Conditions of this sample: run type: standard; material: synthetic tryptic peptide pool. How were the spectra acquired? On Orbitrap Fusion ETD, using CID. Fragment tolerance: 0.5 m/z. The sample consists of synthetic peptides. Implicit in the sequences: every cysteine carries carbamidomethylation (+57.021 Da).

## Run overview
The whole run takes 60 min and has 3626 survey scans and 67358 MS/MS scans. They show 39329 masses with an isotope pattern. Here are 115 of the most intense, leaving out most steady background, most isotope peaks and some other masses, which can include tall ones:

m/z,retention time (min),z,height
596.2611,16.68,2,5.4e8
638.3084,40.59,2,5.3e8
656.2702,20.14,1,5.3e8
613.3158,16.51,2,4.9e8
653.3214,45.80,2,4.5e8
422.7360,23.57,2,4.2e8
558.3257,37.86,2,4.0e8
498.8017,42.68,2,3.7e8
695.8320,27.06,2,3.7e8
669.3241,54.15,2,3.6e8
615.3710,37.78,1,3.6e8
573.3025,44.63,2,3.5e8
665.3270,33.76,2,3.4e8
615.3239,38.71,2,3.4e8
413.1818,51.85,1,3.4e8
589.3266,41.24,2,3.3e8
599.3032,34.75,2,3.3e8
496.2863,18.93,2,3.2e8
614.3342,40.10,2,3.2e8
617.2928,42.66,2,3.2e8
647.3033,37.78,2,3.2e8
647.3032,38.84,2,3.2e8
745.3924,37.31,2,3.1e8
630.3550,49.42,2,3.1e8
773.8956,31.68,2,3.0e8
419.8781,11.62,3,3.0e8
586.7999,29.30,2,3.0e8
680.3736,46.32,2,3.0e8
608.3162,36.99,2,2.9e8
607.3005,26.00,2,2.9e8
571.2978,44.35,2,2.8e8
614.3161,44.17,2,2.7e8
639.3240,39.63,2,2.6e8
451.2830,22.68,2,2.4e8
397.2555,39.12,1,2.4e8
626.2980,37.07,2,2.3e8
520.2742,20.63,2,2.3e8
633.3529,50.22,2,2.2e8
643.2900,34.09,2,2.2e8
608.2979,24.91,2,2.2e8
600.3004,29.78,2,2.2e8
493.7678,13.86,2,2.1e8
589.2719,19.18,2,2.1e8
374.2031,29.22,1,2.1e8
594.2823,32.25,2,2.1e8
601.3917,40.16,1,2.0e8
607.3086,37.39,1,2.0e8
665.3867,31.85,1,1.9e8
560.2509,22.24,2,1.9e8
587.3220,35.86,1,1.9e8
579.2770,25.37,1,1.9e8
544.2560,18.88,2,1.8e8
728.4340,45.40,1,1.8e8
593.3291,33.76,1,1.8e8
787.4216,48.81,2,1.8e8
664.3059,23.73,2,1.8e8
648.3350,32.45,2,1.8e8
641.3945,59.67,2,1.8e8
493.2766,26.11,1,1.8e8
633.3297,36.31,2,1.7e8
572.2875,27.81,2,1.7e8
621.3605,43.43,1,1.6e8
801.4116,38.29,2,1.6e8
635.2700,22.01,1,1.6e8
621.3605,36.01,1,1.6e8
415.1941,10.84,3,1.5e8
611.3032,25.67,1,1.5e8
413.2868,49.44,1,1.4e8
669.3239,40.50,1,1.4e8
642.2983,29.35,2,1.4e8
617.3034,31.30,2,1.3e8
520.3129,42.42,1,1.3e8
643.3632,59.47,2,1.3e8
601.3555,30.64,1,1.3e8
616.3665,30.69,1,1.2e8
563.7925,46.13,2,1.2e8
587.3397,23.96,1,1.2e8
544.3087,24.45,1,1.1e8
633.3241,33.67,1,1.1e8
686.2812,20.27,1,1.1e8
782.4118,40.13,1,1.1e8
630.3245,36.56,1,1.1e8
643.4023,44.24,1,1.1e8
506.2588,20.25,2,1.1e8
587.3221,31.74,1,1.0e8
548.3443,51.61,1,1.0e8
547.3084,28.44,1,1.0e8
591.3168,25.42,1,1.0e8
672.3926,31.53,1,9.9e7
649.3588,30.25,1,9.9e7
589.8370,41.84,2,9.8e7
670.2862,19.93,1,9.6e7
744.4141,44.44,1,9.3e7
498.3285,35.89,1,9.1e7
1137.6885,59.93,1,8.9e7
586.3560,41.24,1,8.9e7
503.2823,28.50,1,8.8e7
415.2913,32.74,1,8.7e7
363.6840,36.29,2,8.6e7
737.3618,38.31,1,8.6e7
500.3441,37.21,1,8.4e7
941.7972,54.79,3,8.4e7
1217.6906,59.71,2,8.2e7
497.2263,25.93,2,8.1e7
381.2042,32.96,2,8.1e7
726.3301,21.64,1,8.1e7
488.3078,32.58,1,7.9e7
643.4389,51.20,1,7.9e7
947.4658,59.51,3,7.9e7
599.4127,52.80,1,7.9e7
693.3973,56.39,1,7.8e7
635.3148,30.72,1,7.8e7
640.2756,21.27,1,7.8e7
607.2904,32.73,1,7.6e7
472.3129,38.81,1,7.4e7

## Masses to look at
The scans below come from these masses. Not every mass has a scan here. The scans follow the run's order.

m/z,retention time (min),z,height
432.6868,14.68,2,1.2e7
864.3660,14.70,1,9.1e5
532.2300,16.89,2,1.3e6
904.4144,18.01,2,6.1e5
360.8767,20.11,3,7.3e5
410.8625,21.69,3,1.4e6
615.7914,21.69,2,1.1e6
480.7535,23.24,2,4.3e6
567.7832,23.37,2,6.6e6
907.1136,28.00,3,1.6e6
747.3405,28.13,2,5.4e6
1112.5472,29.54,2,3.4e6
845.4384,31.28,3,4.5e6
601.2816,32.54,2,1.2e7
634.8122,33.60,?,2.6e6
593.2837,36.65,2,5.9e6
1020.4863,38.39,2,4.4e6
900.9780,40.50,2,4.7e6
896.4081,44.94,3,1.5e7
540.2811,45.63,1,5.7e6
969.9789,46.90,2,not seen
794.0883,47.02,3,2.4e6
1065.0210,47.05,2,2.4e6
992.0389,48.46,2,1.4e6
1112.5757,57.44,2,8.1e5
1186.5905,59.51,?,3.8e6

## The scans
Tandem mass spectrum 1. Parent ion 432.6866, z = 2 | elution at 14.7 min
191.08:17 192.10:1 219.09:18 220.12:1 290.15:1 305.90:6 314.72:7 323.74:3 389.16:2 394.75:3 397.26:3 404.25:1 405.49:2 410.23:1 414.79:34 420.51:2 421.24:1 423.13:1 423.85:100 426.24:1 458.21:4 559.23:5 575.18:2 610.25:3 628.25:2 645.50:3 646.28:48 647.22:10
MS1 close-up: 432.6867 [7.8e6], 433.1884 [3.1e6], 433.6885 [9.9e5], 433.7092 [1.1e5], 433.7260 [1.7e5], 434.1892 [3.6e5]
Top candidate: AFSTCAAH (99%)
Interpreted peaks: 191.08 is a2, 219.09 is b2, 314.72 is y6-H2O++, 323.74 is y6++, 389.16 is b4-H2O, 397.26 is y7++, 423.85 is precursor-H2O++, 458.21 is y4, 559.23 is y5, 610.25 is a6, 646.28 is y6, 647.22 is y6 isotope

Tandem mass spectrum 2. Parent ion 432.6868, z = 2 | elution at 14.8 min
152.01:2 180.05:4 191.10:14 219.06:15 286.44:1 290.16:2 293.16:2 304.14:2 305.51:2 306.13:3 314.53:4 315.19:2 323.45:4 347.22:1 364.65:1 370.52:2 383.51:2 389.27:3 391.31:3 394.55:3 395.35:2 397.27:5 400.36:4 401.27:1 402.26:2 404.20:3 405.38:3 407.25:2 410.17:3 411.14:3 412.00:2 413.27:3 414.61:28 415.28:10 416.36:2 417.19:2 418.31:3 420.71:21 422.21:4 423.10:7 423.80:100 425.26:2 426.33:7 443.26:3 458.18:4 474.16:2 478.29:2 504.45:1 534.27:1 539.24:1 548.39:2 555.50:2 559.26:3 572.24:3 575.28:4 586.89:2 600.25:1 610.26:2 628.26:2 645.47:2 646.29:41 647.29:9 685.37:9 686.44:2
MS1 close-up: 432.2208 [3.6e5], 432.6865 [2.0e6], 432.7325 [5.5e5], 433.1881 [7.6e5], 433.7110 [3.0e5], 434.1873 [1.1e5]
Same precursor as scan 1 and at about the same time. Recurring here: scan 1's b2, y4, y5 and y6.
Top candidate: AFSTCAAH (98%)
Interpreted peaks: 191.10 is a2, 219.06 is b2, 306.13 is b3, 389.27 is b4-H2O, 423.80 is precursor-H2O++, 458.18 is y4, 559.26 is y5, 646.29 is y6, 647.29 is y6 isotope

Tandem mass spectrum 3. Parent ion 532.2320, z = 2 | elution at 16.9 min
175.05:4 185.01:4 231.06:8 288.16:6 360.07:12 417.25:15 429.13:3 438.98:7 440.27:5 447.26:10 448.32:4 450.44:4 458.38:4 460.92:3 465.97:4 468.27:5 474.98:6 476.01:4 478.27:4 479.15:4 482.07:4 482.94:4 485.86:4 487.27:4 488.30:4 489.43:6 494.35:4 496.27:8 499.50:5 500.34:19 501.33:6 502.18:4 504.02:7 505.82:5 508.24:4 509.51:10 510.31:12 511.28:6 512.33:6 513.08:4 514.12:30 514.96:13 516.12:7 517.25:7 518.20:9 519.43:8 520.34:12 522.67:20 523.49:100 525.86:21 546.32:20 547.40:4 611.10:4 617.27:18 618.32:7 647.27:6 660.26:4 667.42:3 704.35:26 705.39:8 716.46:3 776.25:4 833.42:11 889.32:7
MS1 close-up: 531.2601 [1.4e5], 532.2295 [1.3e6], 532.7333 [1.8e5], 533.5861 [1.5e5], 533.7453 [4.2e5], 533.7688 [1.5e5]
Top candidate: DDESAEEIR (99%)
Interpreted peaks: 175.05 is y1, 231.06 is b2, 288.16 is y2, 360.07 is b3, 417.25 is y3, 429.13 is b4-H2O, 447.26 is b4, 448.32 is b4 isotope, 518.20 is b5, 523.49 is precursor-H2O++, 546.32 is y4, 547.40 is y4 isotope, 617.27 is y5, 618.32 is y5 isotope, 647.27 is b6, 704.35 is y6, 705.39 is y6 isotope, 776.25 is b7, 833.42 is y7, 889.32 is b8

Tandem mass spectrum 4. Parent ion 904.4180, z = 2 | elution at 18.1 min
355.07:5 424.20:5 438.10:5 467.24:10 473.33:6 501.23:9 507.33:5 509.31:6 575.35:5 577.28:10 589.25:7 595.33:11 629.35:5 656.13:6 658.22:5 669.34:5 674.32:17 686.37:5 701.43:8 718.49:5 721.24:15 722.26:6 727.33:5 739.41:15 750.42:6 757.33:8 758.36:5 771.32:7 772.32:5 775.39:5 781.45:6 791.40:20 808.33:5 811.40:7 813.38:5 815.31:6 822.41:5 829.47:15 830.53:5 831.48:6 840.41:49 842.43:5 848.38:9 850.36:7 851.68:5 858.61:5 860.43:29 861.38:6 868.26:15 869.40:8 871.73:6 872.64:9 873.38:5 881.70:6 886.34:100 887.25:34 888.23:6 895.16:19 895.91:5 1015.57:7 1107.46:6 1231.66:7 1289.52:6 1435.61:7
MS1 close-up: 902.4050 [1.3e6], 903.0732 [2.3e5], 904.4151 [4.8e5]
Top candidate: ASSETTSEEGQSIQEPK (90%)
Interpreted peaks: 501.23 is y4, 577.28 is b6, 701.43 is y6, 775.39 is b8-H2O, 811.40 is y7-H2O, 829.47 is y7, 830.53 is y7 isotope, 886.34 is y8, 887.25 is y8 isotope, 895.16 is precursor-H2O++, 1015.57 is y9, 1107.46 is b11, 1231.66 is y11, 1289.52 is b13-H2O, 1435.61 is b14

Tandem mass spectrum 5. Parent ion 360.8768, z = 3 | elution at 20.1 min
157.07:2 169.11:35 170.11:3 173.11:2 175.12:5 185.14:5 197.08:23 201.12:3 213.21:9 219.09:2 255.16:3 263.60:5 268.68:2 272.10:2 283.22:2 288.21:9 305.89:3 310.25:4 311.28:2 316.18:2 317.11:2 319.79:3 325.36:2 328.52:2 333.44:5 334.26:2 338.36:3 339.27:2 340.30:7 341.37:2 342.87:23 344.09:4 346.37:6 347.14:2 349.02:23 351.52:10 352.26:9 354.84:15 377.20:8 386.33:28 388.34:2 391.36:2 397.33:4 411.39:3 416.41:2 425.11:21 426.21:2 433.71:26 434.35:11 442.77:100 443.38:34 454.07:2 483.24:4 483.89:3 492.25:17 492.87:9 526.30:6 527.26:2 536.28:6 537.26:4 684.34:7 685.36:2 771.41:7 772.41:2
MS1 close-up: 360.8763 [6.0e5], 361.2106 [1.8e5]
Top candidate: PVLSGTTHIR (99%)
Interpreted peaks: 157.07 is y1-H2O, 169.11 is a2, 175.12 is y1, 197.08 is b2, 213.21 is y3++, 288.21 is y2, 310.25 is b3, 342.87 is y6++, 354.84 is precursor-H2O+++, 386.33 is y7++, 425.11 is y3, 426.21 is y3 isotope, 433.71 is y8-H2O++, 442.77 is y8++, 492.25 is y9++, 526.30 is y4, 527.26 is y4 isotope, 684.34 is y6, 685.36 is y6 isotope, 771.41 is y7, 772.41 is y7 isotope

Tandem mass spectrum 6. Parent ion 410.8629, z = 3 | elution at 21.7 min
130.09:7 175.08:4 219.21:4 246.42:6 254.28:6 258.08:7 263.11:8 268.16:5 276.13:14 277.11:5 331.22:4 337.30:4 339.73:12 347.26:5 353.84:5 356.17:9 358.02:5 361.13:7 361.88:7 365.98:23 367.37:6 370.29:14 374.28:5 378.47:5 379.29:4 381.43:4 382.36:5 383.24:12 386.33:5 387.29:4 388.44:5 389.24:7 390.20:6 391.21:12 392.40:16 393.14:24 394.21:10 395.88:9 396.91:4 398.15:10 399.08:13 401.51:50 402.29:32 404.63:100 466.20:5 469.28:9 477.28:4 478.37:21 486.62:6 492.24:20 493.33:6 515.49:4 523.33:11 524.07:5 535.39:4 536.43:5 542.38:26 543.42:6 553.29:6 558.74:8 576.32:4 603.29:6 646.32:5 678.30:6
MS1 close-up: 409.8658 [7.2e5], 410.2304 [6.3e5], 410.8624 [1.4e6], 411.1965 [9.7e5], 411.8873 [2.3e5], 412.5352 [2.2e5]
Top candidate: AGHSLSWTDEK (99%)
Interpreted peaks: 276.13 is y2, 339.73 is y5++, 370.29 is b7++, 383.24 is y6++, 391.21 is y3, 466.20 is b5, 469.28 is b9-H2O++, 478.37 is b9++, 492.24 is y4, 493.33 is y4 isotope, 553.29 is b6, 678.30 is y5

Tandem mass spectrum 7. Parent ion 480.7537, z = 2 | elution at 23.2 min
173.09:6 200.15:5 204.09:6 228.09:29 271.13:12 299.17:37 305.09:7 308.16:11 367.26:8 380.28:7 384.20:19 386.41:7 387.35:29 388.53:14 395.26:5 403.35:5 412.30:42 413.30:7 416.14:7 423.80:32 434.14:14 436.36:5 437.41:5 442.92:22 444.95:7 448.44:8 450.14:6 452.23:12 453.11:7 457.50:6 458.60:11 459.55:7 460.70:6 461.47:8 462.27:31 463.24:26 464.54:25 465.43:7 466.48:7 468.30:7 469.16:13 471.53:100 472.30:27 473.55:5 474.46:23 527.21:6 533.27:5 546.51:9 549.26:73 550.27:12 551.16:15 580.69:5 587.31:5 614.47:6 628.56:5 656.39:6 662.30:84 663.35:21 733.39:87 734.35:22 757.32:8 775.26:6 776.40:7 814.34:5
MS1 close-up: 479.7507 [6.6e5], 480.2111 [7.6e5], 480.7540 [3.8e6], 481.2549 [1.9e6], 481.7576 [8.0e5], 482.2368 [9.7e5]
Top candidate: GGIALDETGK (99%)
Interpreted peaks: 200.15 is a3, 204.09 is y2, 228.09 is b3, 271.13 is a4, 299.17 is b4, 305.09 is y3, 412.30 is b5, 413.30 is b5 isotope, 416.14 is y4-H2O, 423.80 is y8++, 434.14 is y4, 452.23 is y9++, 471.53 is precursor-H2O++, 527.21 is b6, 549.26 is y5, 550.27 is y5 isotope, 656.39 is b7, 662.30 is y6, 663.35 is y6 isotope, 733.39 is y7, 734.35 is y7 isotope, 757.32 is b8, 814.34 is b9

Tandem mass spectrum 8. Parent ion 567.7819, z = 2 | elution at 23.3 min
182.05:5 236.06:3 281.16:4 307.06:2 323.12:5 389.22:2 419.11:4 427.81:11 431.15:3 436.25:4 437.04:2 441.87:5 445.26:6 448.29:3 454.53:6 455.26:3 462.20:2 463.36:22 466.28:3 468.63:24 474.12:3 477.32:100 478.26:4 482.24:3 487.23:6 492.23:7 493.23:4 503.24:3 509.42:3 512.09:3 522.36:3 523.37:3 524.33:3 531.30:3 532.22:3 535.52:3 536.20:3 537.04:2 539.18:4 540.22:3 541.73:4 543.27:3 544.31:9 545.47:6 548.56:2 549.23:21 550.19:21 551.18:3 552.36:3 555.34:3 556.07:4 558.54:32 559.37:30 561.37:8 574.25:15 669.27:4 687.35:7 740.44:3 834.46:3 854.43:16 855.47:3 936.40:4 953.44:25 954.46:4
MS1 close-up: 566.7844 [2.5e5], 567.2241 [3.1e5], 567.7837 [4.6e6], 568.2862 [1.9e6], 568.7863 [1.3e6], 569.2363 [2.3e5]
Top candidate: GNEFISPQSR (99%)
Interpreted peaks: 431.15 is b4-NH3, 448.29 is b4, 487.23 is y4, 543.27 is b5-H2O, 544.31 is b5-NH3, 558.54 is precursor-H2O++, 561.37 is b5, 574.25 is y5, 669.27 is y6-H2O, 687.35 is y6, 834.46 is y7

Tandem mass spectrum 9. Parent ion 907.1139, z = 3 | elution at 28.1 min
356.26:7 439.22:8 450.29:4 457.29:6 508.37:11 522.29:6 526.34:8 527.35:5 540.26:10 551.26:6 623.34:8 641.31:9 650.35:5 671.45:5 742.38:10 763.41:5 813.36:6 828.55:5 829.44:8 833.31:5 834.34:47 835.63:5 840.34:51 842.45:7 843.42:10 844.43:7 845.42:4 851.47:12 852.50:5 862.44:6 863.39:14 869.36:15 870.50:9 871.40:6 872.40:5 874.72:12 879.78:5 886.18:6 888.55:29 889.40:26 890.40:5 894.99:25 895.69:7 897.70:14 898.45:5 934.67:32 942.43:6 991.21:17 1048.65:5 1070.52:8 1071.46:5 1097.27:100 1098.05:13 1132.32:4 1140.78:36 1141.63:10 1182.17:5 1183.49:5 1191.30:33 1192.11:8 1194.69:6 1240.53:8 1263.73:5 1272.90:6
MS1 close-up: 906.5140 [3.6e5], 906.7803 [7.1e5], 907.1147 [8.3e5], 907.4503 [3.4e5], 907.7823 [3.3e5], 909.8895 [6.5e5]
Top candidate: ISHTSPDIPLSTQTGIQENCAHGVR with an M+1 precursor (99%)
Interpreted peaks: 439.22 is b4, 450.29 is y4-H2O, 508.37 is b5-H2O, 526.34 is b5, 623.34 is b6, 671.45 is y12++, 813.36 is y7, 829.44 is y15++, 840.34 is y23+++, 851.47 is b8, 852.50 is b8 isotope, 869.36 is y24+++, 886.18 is y16++, 934.67 is y17++, 942.43 is y8, 991.21 is y18++, 1048.65 is y19++, 1070.52 is y9, 1071.46 is y9 isotope, 1097.27 is y20++, 1140.78 is y21++, 1183.49 is y10, 1191.30 is y22++, 1194.69 is b22++, 1240.53 is y11, 1272.90 is b24++

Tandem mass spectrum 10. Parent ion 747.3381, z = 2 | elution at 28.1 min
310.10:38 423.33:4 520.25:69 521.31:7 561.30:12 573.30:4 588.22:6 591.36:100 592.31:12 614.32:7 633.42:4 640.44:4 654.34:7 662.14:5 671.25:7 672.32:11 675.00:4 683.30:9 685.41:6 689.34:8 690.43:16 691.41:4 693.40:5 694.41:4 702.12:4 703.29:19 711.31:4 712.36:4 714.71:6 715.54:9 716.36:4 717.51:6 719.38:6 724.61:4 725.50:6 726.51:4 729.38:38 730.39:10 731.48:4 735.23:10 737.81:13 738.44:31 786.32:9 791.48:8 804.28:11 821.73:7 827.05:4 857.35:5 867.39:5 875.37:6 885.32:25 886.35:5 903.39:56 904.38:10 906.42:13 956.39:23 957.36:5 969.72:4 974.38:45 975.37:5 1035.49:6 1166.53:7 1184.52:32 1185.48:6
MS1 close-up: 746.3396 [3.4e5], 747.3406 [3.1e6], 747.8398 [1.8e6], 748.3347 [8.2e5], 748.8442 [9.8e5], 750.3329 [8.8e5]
Top candidate: VDDEEDTVAPLPGH (99%)
Interpreted peaks: 310.10 is y3, 423.33 is y4, 520.25 is y5, 521.31 is y5 isotope, 573.30 is y6-H2O, 588.22 is b5, 591.36 is y6, 592.31 is y6 isotope, 640.44 is y12++, 690.43 is y7, 691.41 is y7 isotope, 703.29 is b6, 738.44 is precursor-H2O++, 786.32 is b7-H2O, 791.48 is y8, 804.28 is b7, 875.37 is a8, 885.32 is b8-H2O, 886.35 is b8-H2O isotope, 903.39 is b8, 904.38 is b8 isotope, 906.42 is y9, 956.39 is b9-H2O, 957.36 is b9-H2O isotope, 974.38 is b9, 975.37 is b9 isotope, 1035.49 is y10, 1166.53 is b11-H2O, 1184.52 is b11, 1185.48 is b11 isotope

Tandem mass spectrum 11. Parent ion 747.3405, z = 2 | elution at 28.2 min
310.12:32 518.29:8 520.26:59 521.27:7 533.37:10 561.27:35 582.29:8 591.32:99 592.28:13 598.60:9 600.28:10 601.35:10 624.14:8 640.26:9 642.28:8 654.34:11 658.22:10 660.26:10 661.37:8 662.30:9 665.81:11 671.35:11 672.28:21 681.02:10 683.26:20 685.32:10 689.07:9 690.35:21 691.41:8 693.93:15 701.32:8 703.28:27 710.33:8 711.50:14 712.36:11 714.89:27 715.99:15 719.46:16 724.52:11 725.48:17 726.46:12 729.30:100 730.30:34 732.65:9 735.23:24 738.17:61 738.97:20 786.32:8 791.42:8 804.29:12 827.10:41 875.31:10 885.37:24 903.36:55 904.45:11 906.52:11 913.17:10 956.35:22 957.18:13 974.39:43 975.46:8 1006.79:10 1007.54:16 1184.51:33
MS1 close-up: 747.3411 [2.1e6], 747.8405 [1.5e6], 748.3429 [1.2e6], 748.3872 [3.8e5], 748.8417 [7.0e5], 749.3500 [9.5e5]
Same precursor as scan 10 and at about the same time. Shared peaks include that scan's b11, y3, y5, y6, y7, y8, y9 and y12++.
Top candidate: VDDEEDTVAPLPGH (99%)
Interpreted peaks: 310.12 is y3, 518.29 is y10++, 520.26 is y5, 521.27 is y5 isotope, 591.32 is y6, 592.28 is y6 isotope, 640.26 is y12++, 690.35 is y7, 691.41 is y7 isotope, 703.28 is b6, 738.17 is precursor-H2O++, 786.32 is b7-H2O, 791.42 is y8, 804.29 is b7, 875.31 is a8, 885.37 is b8-H2O, 903.36 is b8, 904.45 is b8 isotope, 906.52 is y9, 956.35 is b9-H2O, 957.18 is b9-H2O isotope, 974.39 is b9, 975.46 is b9 isotope, 1184.51 is b11

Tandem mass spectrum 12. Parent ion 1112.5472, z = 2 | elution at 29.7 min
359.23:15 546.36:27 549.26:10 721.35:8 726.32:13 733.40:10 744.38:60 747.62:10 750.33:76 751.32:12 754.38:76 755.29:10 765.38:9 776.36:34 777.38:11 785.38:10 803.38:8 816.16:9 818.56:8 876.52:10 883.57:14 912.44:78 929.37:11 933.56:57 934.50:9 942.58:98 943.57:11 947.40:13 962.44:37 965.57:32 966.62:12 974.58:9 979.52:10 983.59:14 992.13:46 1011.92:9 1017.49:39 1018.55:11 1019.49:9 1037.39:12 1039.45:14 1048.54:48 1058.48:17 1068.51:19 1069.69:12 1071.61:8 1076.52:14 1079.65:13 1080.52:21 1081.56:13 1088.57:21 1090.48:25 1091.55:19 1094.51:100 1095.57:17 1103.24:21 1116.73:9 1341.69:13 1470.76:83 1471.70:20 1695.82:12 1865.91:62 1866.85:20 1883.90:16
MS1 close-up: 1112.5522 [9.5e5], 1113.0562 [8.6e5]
Top candidate: AAVVPQEHQGVPQEPQGLPDQ (90%)
Interpreted peaks: 359.23 is y3, 549.26 is b6-NH3, 754.38 is y7, 755.29 is y7 isotope, 765.38 is y14++, 883.57 is y8, 933.56 is b18++ or y17-H2O++, 942.58 is y17++ or b9-H2O, 992.13 is y18++, 1017.49 is b10, 1018.55 is b10 isotope, 1088.57 is a11, 1090.48 is y10-H2O, 1091.55 is y10-H2O isotope, 1116.73 is b11, 1341.69 is b13, 1470.76 is b14, 1471.70 is b14 isotope, 1695.82 is b16, 1865.91 is b18, 1866.85 is b18 isotope, 1883.90 is y17

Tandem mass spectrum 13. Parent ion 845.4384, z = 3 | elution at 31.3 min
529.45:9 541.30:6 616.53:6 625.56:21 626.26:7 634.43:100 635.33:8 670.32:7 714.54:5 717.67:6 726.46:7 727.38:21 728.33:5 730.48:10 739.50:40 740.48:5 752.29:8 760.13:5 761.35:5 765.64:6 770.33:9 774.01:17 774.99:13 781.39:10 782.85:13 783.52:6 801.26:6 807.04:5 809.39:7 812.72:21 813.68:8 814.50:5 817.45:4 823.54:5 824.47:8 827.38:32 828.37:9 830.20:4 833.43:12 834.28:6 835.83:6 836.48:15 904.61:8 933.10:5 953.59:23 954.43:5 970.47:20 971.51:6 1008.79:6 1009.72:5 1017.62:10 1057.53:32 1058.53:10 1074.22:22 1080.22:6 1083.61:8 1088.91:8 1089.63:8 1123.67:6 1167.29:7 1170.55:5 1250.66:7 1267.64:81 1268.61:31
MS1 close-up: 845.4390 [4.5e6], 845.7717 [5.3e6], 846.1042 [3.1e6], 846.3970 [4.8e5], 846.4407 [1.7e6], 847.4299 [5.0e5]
Top candidate: QEIPAGRM[+15.9949]ASLLKNGEPEAELHK (80%)
Interpreted peaks: 529.45 is b10++, 726.46 is y6, 730.48 is y13-H2O++, 739.50 is y13++, 752.29 is b7, 774.01 is y14-H2O++, 782.85 is y14++ or b15-H2O++, 823.54 is y7, 953.59 is b9-NH3, 954.43 is b9-NH3 isotope, 970.47 is b9, 971.51 is b9 isotope, 1057.53 is b10, 1058.53 is b10 isotope, 1123.67 is y10, 1170.55 is b11

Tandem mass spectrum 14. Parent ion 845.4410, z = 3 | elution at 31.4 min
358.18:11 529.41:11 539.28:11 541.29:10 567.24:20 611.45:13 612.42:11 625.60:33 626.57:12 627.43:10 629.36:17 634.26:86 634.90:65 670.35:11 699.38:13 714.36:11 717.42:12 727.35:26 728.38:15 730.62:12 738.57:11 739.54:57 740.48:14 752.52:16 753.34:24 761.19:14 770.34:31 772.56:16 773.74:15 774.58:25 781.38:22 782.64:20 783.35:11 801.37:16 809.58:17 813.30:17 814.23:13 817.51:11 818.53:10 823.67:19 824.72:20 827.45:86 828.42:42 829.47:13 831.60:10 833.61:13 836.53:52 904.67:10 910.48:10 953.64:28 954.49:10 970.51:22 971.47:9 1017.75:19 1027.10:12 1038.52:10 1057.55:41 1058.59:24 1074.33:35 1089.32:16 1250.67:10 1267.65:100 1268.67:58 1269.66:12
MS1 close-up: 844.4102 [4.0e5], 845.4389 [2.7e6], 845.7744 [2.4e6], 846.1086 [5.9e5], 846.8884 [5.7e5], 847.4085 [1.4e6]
Top candidate: unknown

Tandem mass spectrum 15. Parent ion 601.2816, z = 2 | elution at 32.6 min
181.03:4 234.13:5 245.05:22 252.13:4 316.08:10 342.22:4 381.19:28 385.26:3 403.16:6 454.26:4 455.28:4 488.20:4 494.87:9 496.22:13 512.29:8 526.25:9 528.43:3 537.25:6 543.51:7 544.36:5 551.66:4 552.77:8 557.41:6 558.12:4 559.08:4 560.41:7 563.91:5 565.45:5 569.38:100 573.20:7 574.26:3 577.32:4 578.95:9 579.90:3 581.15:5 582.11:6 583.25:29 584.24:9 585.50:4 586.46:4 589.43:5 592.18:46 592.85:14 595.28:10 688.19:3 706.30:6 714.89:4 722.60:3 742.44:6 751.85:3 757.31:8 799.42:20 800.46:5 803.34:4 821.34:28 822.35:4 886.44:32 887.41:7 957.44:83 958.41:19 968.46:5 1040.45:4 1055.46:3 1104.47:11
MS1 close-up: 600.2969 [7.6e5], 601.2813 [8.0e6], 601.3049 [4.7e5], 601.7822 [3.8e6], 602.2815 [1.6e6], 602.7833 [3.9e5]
Top candidate: PM[+15.9949]ASGFVDFSK (99%)
Interpreted peaks: 234.13 is y2, 245.05 is b2, 316.08 is b3, 381.19 is y3, 385.26 is b4-H2O, 403.16 is b4, 496.22 is y4, 552.77 is y10++, 577.32 is y5-H2O, 592.18 is precursor-H2O++, 595.28 is y5, 706.30 is b7, 742.44 is y6, 799.42 is y7, 800.46 is y7 isotope, 803.34 is b8-H2O, 821.34 is b8, 822.35 is b8 isotope, 886.44 is y8, 887.41 is y8 isotope, 957.44 is y9, 958.41 is y9 isotope, 968.46 is b9, 1055.46 is b10, 1104.47 is y10

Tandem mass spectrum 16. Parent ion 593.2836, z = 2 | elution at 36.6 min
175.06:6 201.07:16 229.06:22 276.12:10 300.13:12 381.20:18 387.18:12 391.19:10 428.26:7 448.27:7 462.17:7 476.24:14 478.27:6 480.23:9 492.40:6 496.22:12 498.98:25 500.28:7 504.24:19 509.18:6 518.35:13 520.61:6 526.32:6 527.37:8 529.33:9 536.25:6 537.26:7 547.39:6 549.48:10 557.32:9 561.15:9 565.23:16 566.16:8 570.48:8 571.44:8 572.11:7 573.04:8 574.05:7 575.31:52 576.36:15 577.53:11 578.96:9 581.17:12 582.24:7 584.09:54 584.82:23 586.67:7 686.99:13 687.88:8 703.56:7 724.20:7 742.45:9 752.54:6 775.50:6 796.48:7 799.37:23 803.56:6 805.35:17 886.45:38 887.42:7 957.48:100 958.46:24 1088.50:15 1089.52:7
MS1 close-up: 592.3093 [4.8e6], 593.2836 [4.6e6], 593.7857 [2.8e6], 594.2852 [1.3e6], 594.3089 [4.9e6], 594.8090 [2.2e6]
Compared with scan 15, this peptide measures about 16.00 Da lighter. The peaks in common include that scan's y3, y4, y6, y7, y8 and y9. Moved by the same mass: that scan's b2 to 229.06, b3 to 300.13, b4 to 387.18, b8 to 805.35, y10 to 1088.50.
Top candidate: PMASGFVDFSK (99%)
Interpreted peaks: 201.07 is a2, 229.06 is b2, 300.13 is b3, 381.20 is y3, 387.18 is b4, 478.27 is y4-H2O, 496.22 is y4, 584.09 is precursor-H2O++, 742.45 is y6, 799.37 is y7, 805.35 is b8, 886.45 is y8, 887.42 is y8 isotope, 957.48 is y9, 958.46 is y9 isotope, 1088.50 is y10, 1089.52 is y10 isotope

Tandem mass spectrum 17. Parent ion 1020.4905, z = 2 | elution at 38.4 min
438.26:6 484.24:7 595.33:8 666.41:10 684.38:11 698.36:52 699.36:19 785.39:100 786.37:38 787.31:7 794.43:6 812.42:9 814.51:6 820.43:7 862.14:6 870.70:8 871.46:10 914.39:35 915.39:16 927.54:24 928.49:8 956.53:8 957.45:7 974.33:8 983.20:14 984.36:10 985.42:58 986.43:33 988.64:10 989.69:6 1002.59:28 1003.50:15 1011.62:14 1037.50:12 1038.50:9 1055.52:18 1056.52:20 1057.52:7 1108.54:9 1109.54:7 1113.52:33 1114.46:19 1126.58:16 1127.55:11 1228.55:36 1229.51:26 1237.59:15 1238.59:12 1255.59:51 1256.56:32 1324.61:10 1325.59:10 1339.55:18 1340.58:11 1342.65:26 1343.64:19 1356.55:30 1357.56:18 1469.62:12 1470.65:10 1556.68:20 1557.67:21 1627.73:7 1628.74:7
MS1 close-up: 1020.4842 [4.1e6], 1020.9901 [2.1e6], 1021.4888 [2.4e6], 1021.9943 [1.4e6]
Top candidate: GEILASLQDGAAESPYGHPAG (99%)
Interpreted peaks: 438.26 is y5, 484.24 is b5, 666.41 is b7-H2O, 684.38 is b7, 698.36 is y7, 699.36 is y7 isotope, 785.39 is y8, 786.37 is y8 isotope, 794.43 is b8-H2O, 812.42 is b8, 814.51 is y17++, 862.14 is y18-H2O++, 914.39 is y9, 915.39 is y9 isotope, 927.54 is b9, 928.49 is b9 isotope, 956.53 is a10, 983.20 is b20++ or y20-H2O++, 985.42 is y10, 986.43 is y10 isotope, 1011.62 is precursor-H2O++, 1037.50 is b11-H2O, 1055.52 is b11, 1056.52 is y11, 1057.52 is y11 isotope, 1108.54 is b12-H2O, 1113.52 is y12, 1114.46 is y12 isotope, 1126.58 is b12, 1127.55 is b12 isotope, 1228.55 is y13, 1229.51 is y13 isotope, 1237.59 is b13-H2O, 1255.59 is b13, 1256.56 is b13 isotope, 1324.61 is b14-H2O, 1339.55 is y14-NH3, 1340.58 is y14-NH3 isotope, 1342.65 is b14, 1343.64 is b14 isotope, 1356.55 is y14, 1357.56 is y14 isotope, 1469.62 is y15, 1470.65 is y15 isotope, 1556.68 is y16, 1557.67 is y16 isotope, 1627.73 is y17, 1628.74 is y17 isotope

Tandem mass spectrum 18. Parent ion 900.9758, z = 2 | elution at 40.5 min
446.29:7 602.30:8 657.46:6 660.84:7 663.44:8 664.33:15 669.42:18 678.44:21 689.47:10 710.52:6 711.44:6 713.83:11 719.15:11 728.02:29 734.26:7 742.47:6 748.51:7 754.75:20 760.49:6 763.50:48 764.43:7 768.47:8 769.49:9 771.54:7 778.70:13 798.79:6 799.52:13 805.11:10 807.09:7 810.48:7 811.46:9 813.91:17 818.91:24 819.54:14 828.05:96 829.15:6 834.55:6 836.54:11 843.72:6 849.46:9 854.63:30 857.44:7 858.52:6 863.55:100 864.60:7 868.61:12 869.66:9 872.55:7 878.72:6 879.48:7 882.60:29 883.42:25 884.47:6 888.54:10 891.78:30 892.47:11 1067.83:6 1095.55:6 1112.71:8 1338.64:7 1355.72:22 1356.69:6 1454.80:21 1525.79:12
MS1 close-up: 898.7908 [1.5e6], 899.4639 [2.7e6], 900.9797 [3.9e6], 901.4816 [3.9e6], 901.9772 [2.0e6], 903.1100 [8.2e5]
Top candidate: QLVTETLQQASRVAEAG (99%)
Interpreted peaks: 446.29 is y5, 602.30 is y6, 678.44 is b12++, 689.47 is y7, 728.02 is b13++, 742.47 is y8-H2O, 760.49 is y8, 763.50 is b14++, 768.47 is b7-NH3, 828.05 is b15++ or y16-H2O++, 854.63 is b16-H2O++, 863.55 is b16++, 888.54 is y9, 891.78 is precursor-H2O++, 1095.55 is b10-NH3, 1112.71 is b10, 1338.64 is b12-NH3, 1355.72 is b12, 1356.69 is b12 isotope, 1454.80 is b13, 1525.79 is b14

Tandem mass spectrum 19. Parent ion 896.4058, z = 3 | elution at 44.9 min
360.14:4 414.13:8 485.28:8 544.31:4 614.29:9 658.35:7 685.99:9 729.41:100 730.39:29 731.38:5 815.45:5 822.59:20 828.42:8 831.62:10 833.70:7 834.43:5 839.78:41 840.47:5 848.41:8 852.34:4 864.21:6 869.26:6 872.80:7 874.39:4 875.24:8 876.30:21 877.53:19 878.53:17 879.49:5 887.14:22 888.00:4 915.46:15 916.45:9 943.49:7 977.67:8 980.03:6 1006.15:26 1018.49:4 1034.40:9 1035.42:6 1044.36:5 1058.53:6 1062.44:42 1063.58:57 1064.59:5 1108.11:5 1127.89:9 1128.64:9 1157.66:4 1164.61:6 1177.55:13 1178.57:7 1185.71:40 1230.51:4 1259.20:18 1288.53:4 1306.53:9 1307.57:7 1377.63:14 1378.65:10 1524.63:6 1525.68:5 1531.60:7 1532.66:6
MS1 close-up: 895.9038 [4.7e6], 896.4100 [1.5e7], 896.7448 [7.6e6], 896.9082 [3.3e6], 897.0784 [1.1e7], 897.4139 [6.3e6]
Top candidate: MDEDGYFWWSGRVDDVANALGQR (99%)
Interpreted peaks: 360.14 is y3, 544.31 is y5, 658.35 is y6, 685.99 is y13++, 729.41 is y7, 730.39 is y7 isotope, 815.45 is b13++, 822.59 is y15++, 828.42 is y8, 872.80 is b14++, 915.46 is y16++, 943.49 is y9, 1044.36 is b8, 1058.53 is y10, 1063.58 is b18-H2O++, 1108.11 is b19++, 1157.66 is y11, 1164.61 is b20++, 1230.51 is b9

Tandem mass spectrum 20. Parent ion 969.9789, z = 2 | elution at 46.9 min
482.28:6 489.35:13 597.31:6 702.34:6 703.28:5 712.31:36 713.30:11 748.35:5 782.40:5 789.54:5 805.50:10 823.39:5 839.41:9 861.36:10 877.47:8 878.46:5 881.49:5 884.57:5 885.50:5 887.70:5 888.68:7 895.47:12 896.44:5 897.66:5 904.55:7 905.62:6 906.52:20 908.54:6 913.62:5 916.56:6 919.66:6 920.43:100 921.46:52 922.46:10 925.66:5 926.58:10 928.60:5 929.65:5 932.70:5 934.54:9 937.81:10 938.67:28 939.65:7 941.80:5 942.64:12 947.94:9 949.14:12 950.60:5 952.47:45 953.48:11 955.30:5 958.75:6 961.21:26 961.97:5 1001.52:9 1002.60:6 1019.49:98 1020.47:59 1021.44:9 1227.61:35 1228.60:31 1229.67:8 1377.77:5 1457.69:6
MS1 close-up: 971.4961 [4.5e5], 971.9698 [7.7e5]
Top candidate: APDVVDDPPLPLM[+15.9949]SQESL (90%)
Interpreted peaks: 482.28 is b5, 597.31 is b6, 712.31 is b7, 713.30 is b7 isotope, 823.39 is y7, 906.52 is b9, 920.43 is y8, 921.46 is y8 isotope, 961.21 is precursor-H2O++, 1001.52 is b10-H2O, 1002.60 is b10-H2O isotope, 1019.49 is b10, 1020.47 is b10 isotope, 1227.61 is y11, 1228.60 is y11 isotope, 1229.67 is b12, 1457.69 is y13

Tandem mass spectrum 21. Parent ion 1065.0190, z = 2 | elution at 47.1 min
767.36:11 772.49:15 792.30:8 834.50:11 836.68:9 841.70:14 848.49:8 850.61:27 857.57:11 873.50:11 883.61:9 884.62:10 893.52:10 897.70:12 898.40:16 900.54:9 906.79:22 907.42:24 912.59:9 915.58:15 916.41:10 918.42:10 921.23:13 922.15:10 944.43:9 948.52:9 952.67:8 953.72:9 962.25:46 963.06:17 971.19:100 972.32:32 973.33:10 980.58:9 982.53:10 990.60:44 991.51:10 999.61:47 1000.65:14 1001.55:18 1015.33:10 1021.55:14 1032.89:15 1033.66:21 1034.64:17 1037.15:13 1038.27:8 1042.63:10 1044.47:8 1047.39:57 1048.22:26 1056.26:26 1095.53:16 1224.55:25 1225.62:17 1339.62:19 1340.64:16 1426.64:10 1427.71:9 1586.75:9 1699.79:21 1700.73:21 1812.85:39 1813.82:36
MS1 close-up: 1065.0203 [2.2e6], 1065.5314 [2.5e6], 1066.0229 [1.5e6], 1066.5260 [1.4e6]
Top candidate: VGVCTLHGGTLEDSCLLQGL (99%)
Interpreted peaks: 767.36 is b7, 857.57 is y16++, 971.19 is b18++, 982.53 is b10, 990.60 is b19-H2O++, 999.61 is b19++, 1056.26 is precursor-H2O++, 1095.53 is b11, 1224.55 is b12, 1225.62 is b12 isotope, 1339.62 is b13, 1340.64 is b13 isotope, 1426.64 is b14, 1427.71 is b14 isotope, 1586.75 is b15, 1699.79 is b16, 1700.73 is b16 isotope, 1812.85 is b17, 1813.82 is b17 isotope

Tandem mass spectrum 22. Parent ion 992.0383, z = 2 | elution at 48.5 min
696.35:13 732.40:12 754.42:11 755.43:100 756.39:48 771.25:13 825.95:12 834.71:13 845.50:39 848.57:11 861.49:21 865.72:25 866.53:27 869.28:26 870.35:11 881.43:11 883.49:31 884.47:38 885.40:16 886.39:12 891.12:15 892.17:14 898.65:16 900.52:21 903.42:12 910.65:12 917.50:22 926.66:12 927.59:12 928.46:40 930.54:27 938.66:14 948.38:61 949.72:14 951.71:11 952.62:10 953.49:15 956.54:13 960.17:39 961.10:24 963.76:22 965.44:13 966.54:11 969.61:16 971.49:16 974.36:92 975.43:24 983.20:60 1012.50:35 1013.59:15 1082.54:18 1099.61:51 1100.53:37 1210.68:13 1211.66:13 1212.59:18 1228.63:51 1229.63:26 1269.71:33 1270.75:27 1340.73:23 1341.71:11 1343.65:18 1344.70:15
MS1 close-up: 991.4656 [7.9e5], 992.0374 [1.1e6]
Top candidate: VTESILAGLSEQPELQLR (90%)
Interpreted peaks: 696.35 is b7-H2O, 755.43 is y6, 756.39 is y6 isotope, 866.53 is b9-H2O, 883.49 is y7, 884.47 is b9, 885.40 is b9 isotope, 953.49 is b10-H2O, 971.49 is b10, 983.20 is precursor-H2O++, 1012.50 is y8, 1013.59 is y8 isotope, 1082.54 is b11-H2O or y9-NH3, 1099.61 is y9, 1210.68 is b12-H2O, 1212.59 is y10, 1228.63 is b12, 1229.63 is b12 isotope, 1269.71 is y11, 1270.75 is y11 isotope, 1340.73 is y12, 1341.71 is y12 isotope

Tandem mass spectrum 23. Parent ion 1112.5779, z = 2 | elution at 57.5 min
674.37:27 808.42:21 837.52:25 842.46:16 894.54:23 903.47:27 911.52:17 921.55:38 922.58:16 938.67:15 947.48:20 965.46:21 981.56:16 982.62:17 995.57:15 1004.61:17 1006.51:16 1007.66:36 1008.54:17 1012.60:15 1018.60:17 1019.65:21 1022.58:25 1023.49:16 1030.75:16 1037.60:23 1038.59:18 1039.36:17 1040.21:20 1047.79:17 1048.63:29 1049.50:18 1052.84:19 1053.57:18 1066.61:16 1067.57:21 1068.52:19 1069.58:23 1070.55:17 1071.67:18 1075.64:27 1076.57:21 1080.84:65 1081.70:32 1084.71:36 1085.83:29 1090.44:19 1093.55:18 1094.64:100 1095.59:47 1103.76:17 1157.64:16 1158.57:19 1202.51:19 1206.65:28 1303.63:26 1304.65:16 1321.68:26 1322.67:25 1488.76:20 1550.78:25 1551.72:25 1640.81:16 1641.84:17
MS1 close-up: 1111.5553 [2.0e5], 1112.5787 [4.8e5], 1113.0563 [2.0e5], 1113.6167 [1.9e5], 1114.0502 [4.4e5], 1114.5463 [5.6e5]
Top candidate: ETVHDLLLTALDGGDPVLSGTT (90%)
Interpreted peaks: 674.37 is y7, 808.42 is b7, 903.47 is y10 or b8-H2O, 921.55 is b8, 922.58 is b8 isotope, 1004.61 is b9-H2O, 1018.60 is y11, 1022.58 is b9, 1023.49 is b9 isotope, 1075.64 is b10-H2O, 1076.57 is b10-H2O isotope, 1093.55 is b10, 1103.76 is precursor-H2O++, 1202.51 is y13, 1206.65 is b11, 1303.63 is y14, 1304.65 is y14 isotope, 1321.68 is b12, 1322.67 is b12 isotope, 1550.78 is b15, 1551.72 is b15 isotope

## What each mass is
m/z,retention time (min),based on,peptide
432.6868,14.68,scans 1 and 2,AFSTCAAH
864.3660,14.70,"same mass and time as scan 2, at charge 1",AFSTCAAH
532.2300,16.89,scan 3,DDESAEEIR
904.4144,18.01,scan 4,ASSETTSEEGQSIQEPK
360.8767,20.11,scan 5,PVLSGTTHIR
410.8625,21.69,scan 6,AGHSLSWTDEK
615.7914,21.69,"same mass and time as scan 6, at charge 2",AGHSLSWTDEK
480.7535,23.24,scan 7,GGIALDETGK
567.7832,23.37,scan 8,GNEFISPQSR
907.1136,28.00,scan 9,ISHTSPDIPLSTQTGIQENCAHGVR with an M+1 precursor
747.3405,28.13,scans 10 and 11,VDDEEDTVAPLPGH
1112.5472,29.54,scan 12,AAVVPQEHQGVPQEPQGLPDQ
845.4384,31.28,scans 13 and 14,QEIPAGRM[+15.9949]ASLLKNGEPEAELHK (uncertain)
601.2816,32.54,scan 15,PM[+15.9949]ASGFVDFSK
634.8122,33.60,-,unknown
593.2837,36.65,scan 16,PMASGFVDFSK
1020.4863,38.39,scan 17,GEILASLQDGAAESPYGHPAG
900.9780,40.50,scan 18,QLVTETLQQASRVAEAG
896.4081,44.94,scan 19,MDEDGYFWWSGRVDDVANALGQR
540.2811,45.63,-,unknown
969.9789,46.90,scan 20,APDVVDDPPLPLM[+15.9949]SQESL
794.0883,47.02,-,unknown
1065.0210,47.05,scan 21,VGVCTLHGGTLEDSCLLQGL
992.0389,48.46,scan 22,VTESILAGLSEQPELQLR
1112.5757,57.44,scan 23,ETVHDLLLTALDGGDPVLSGTT
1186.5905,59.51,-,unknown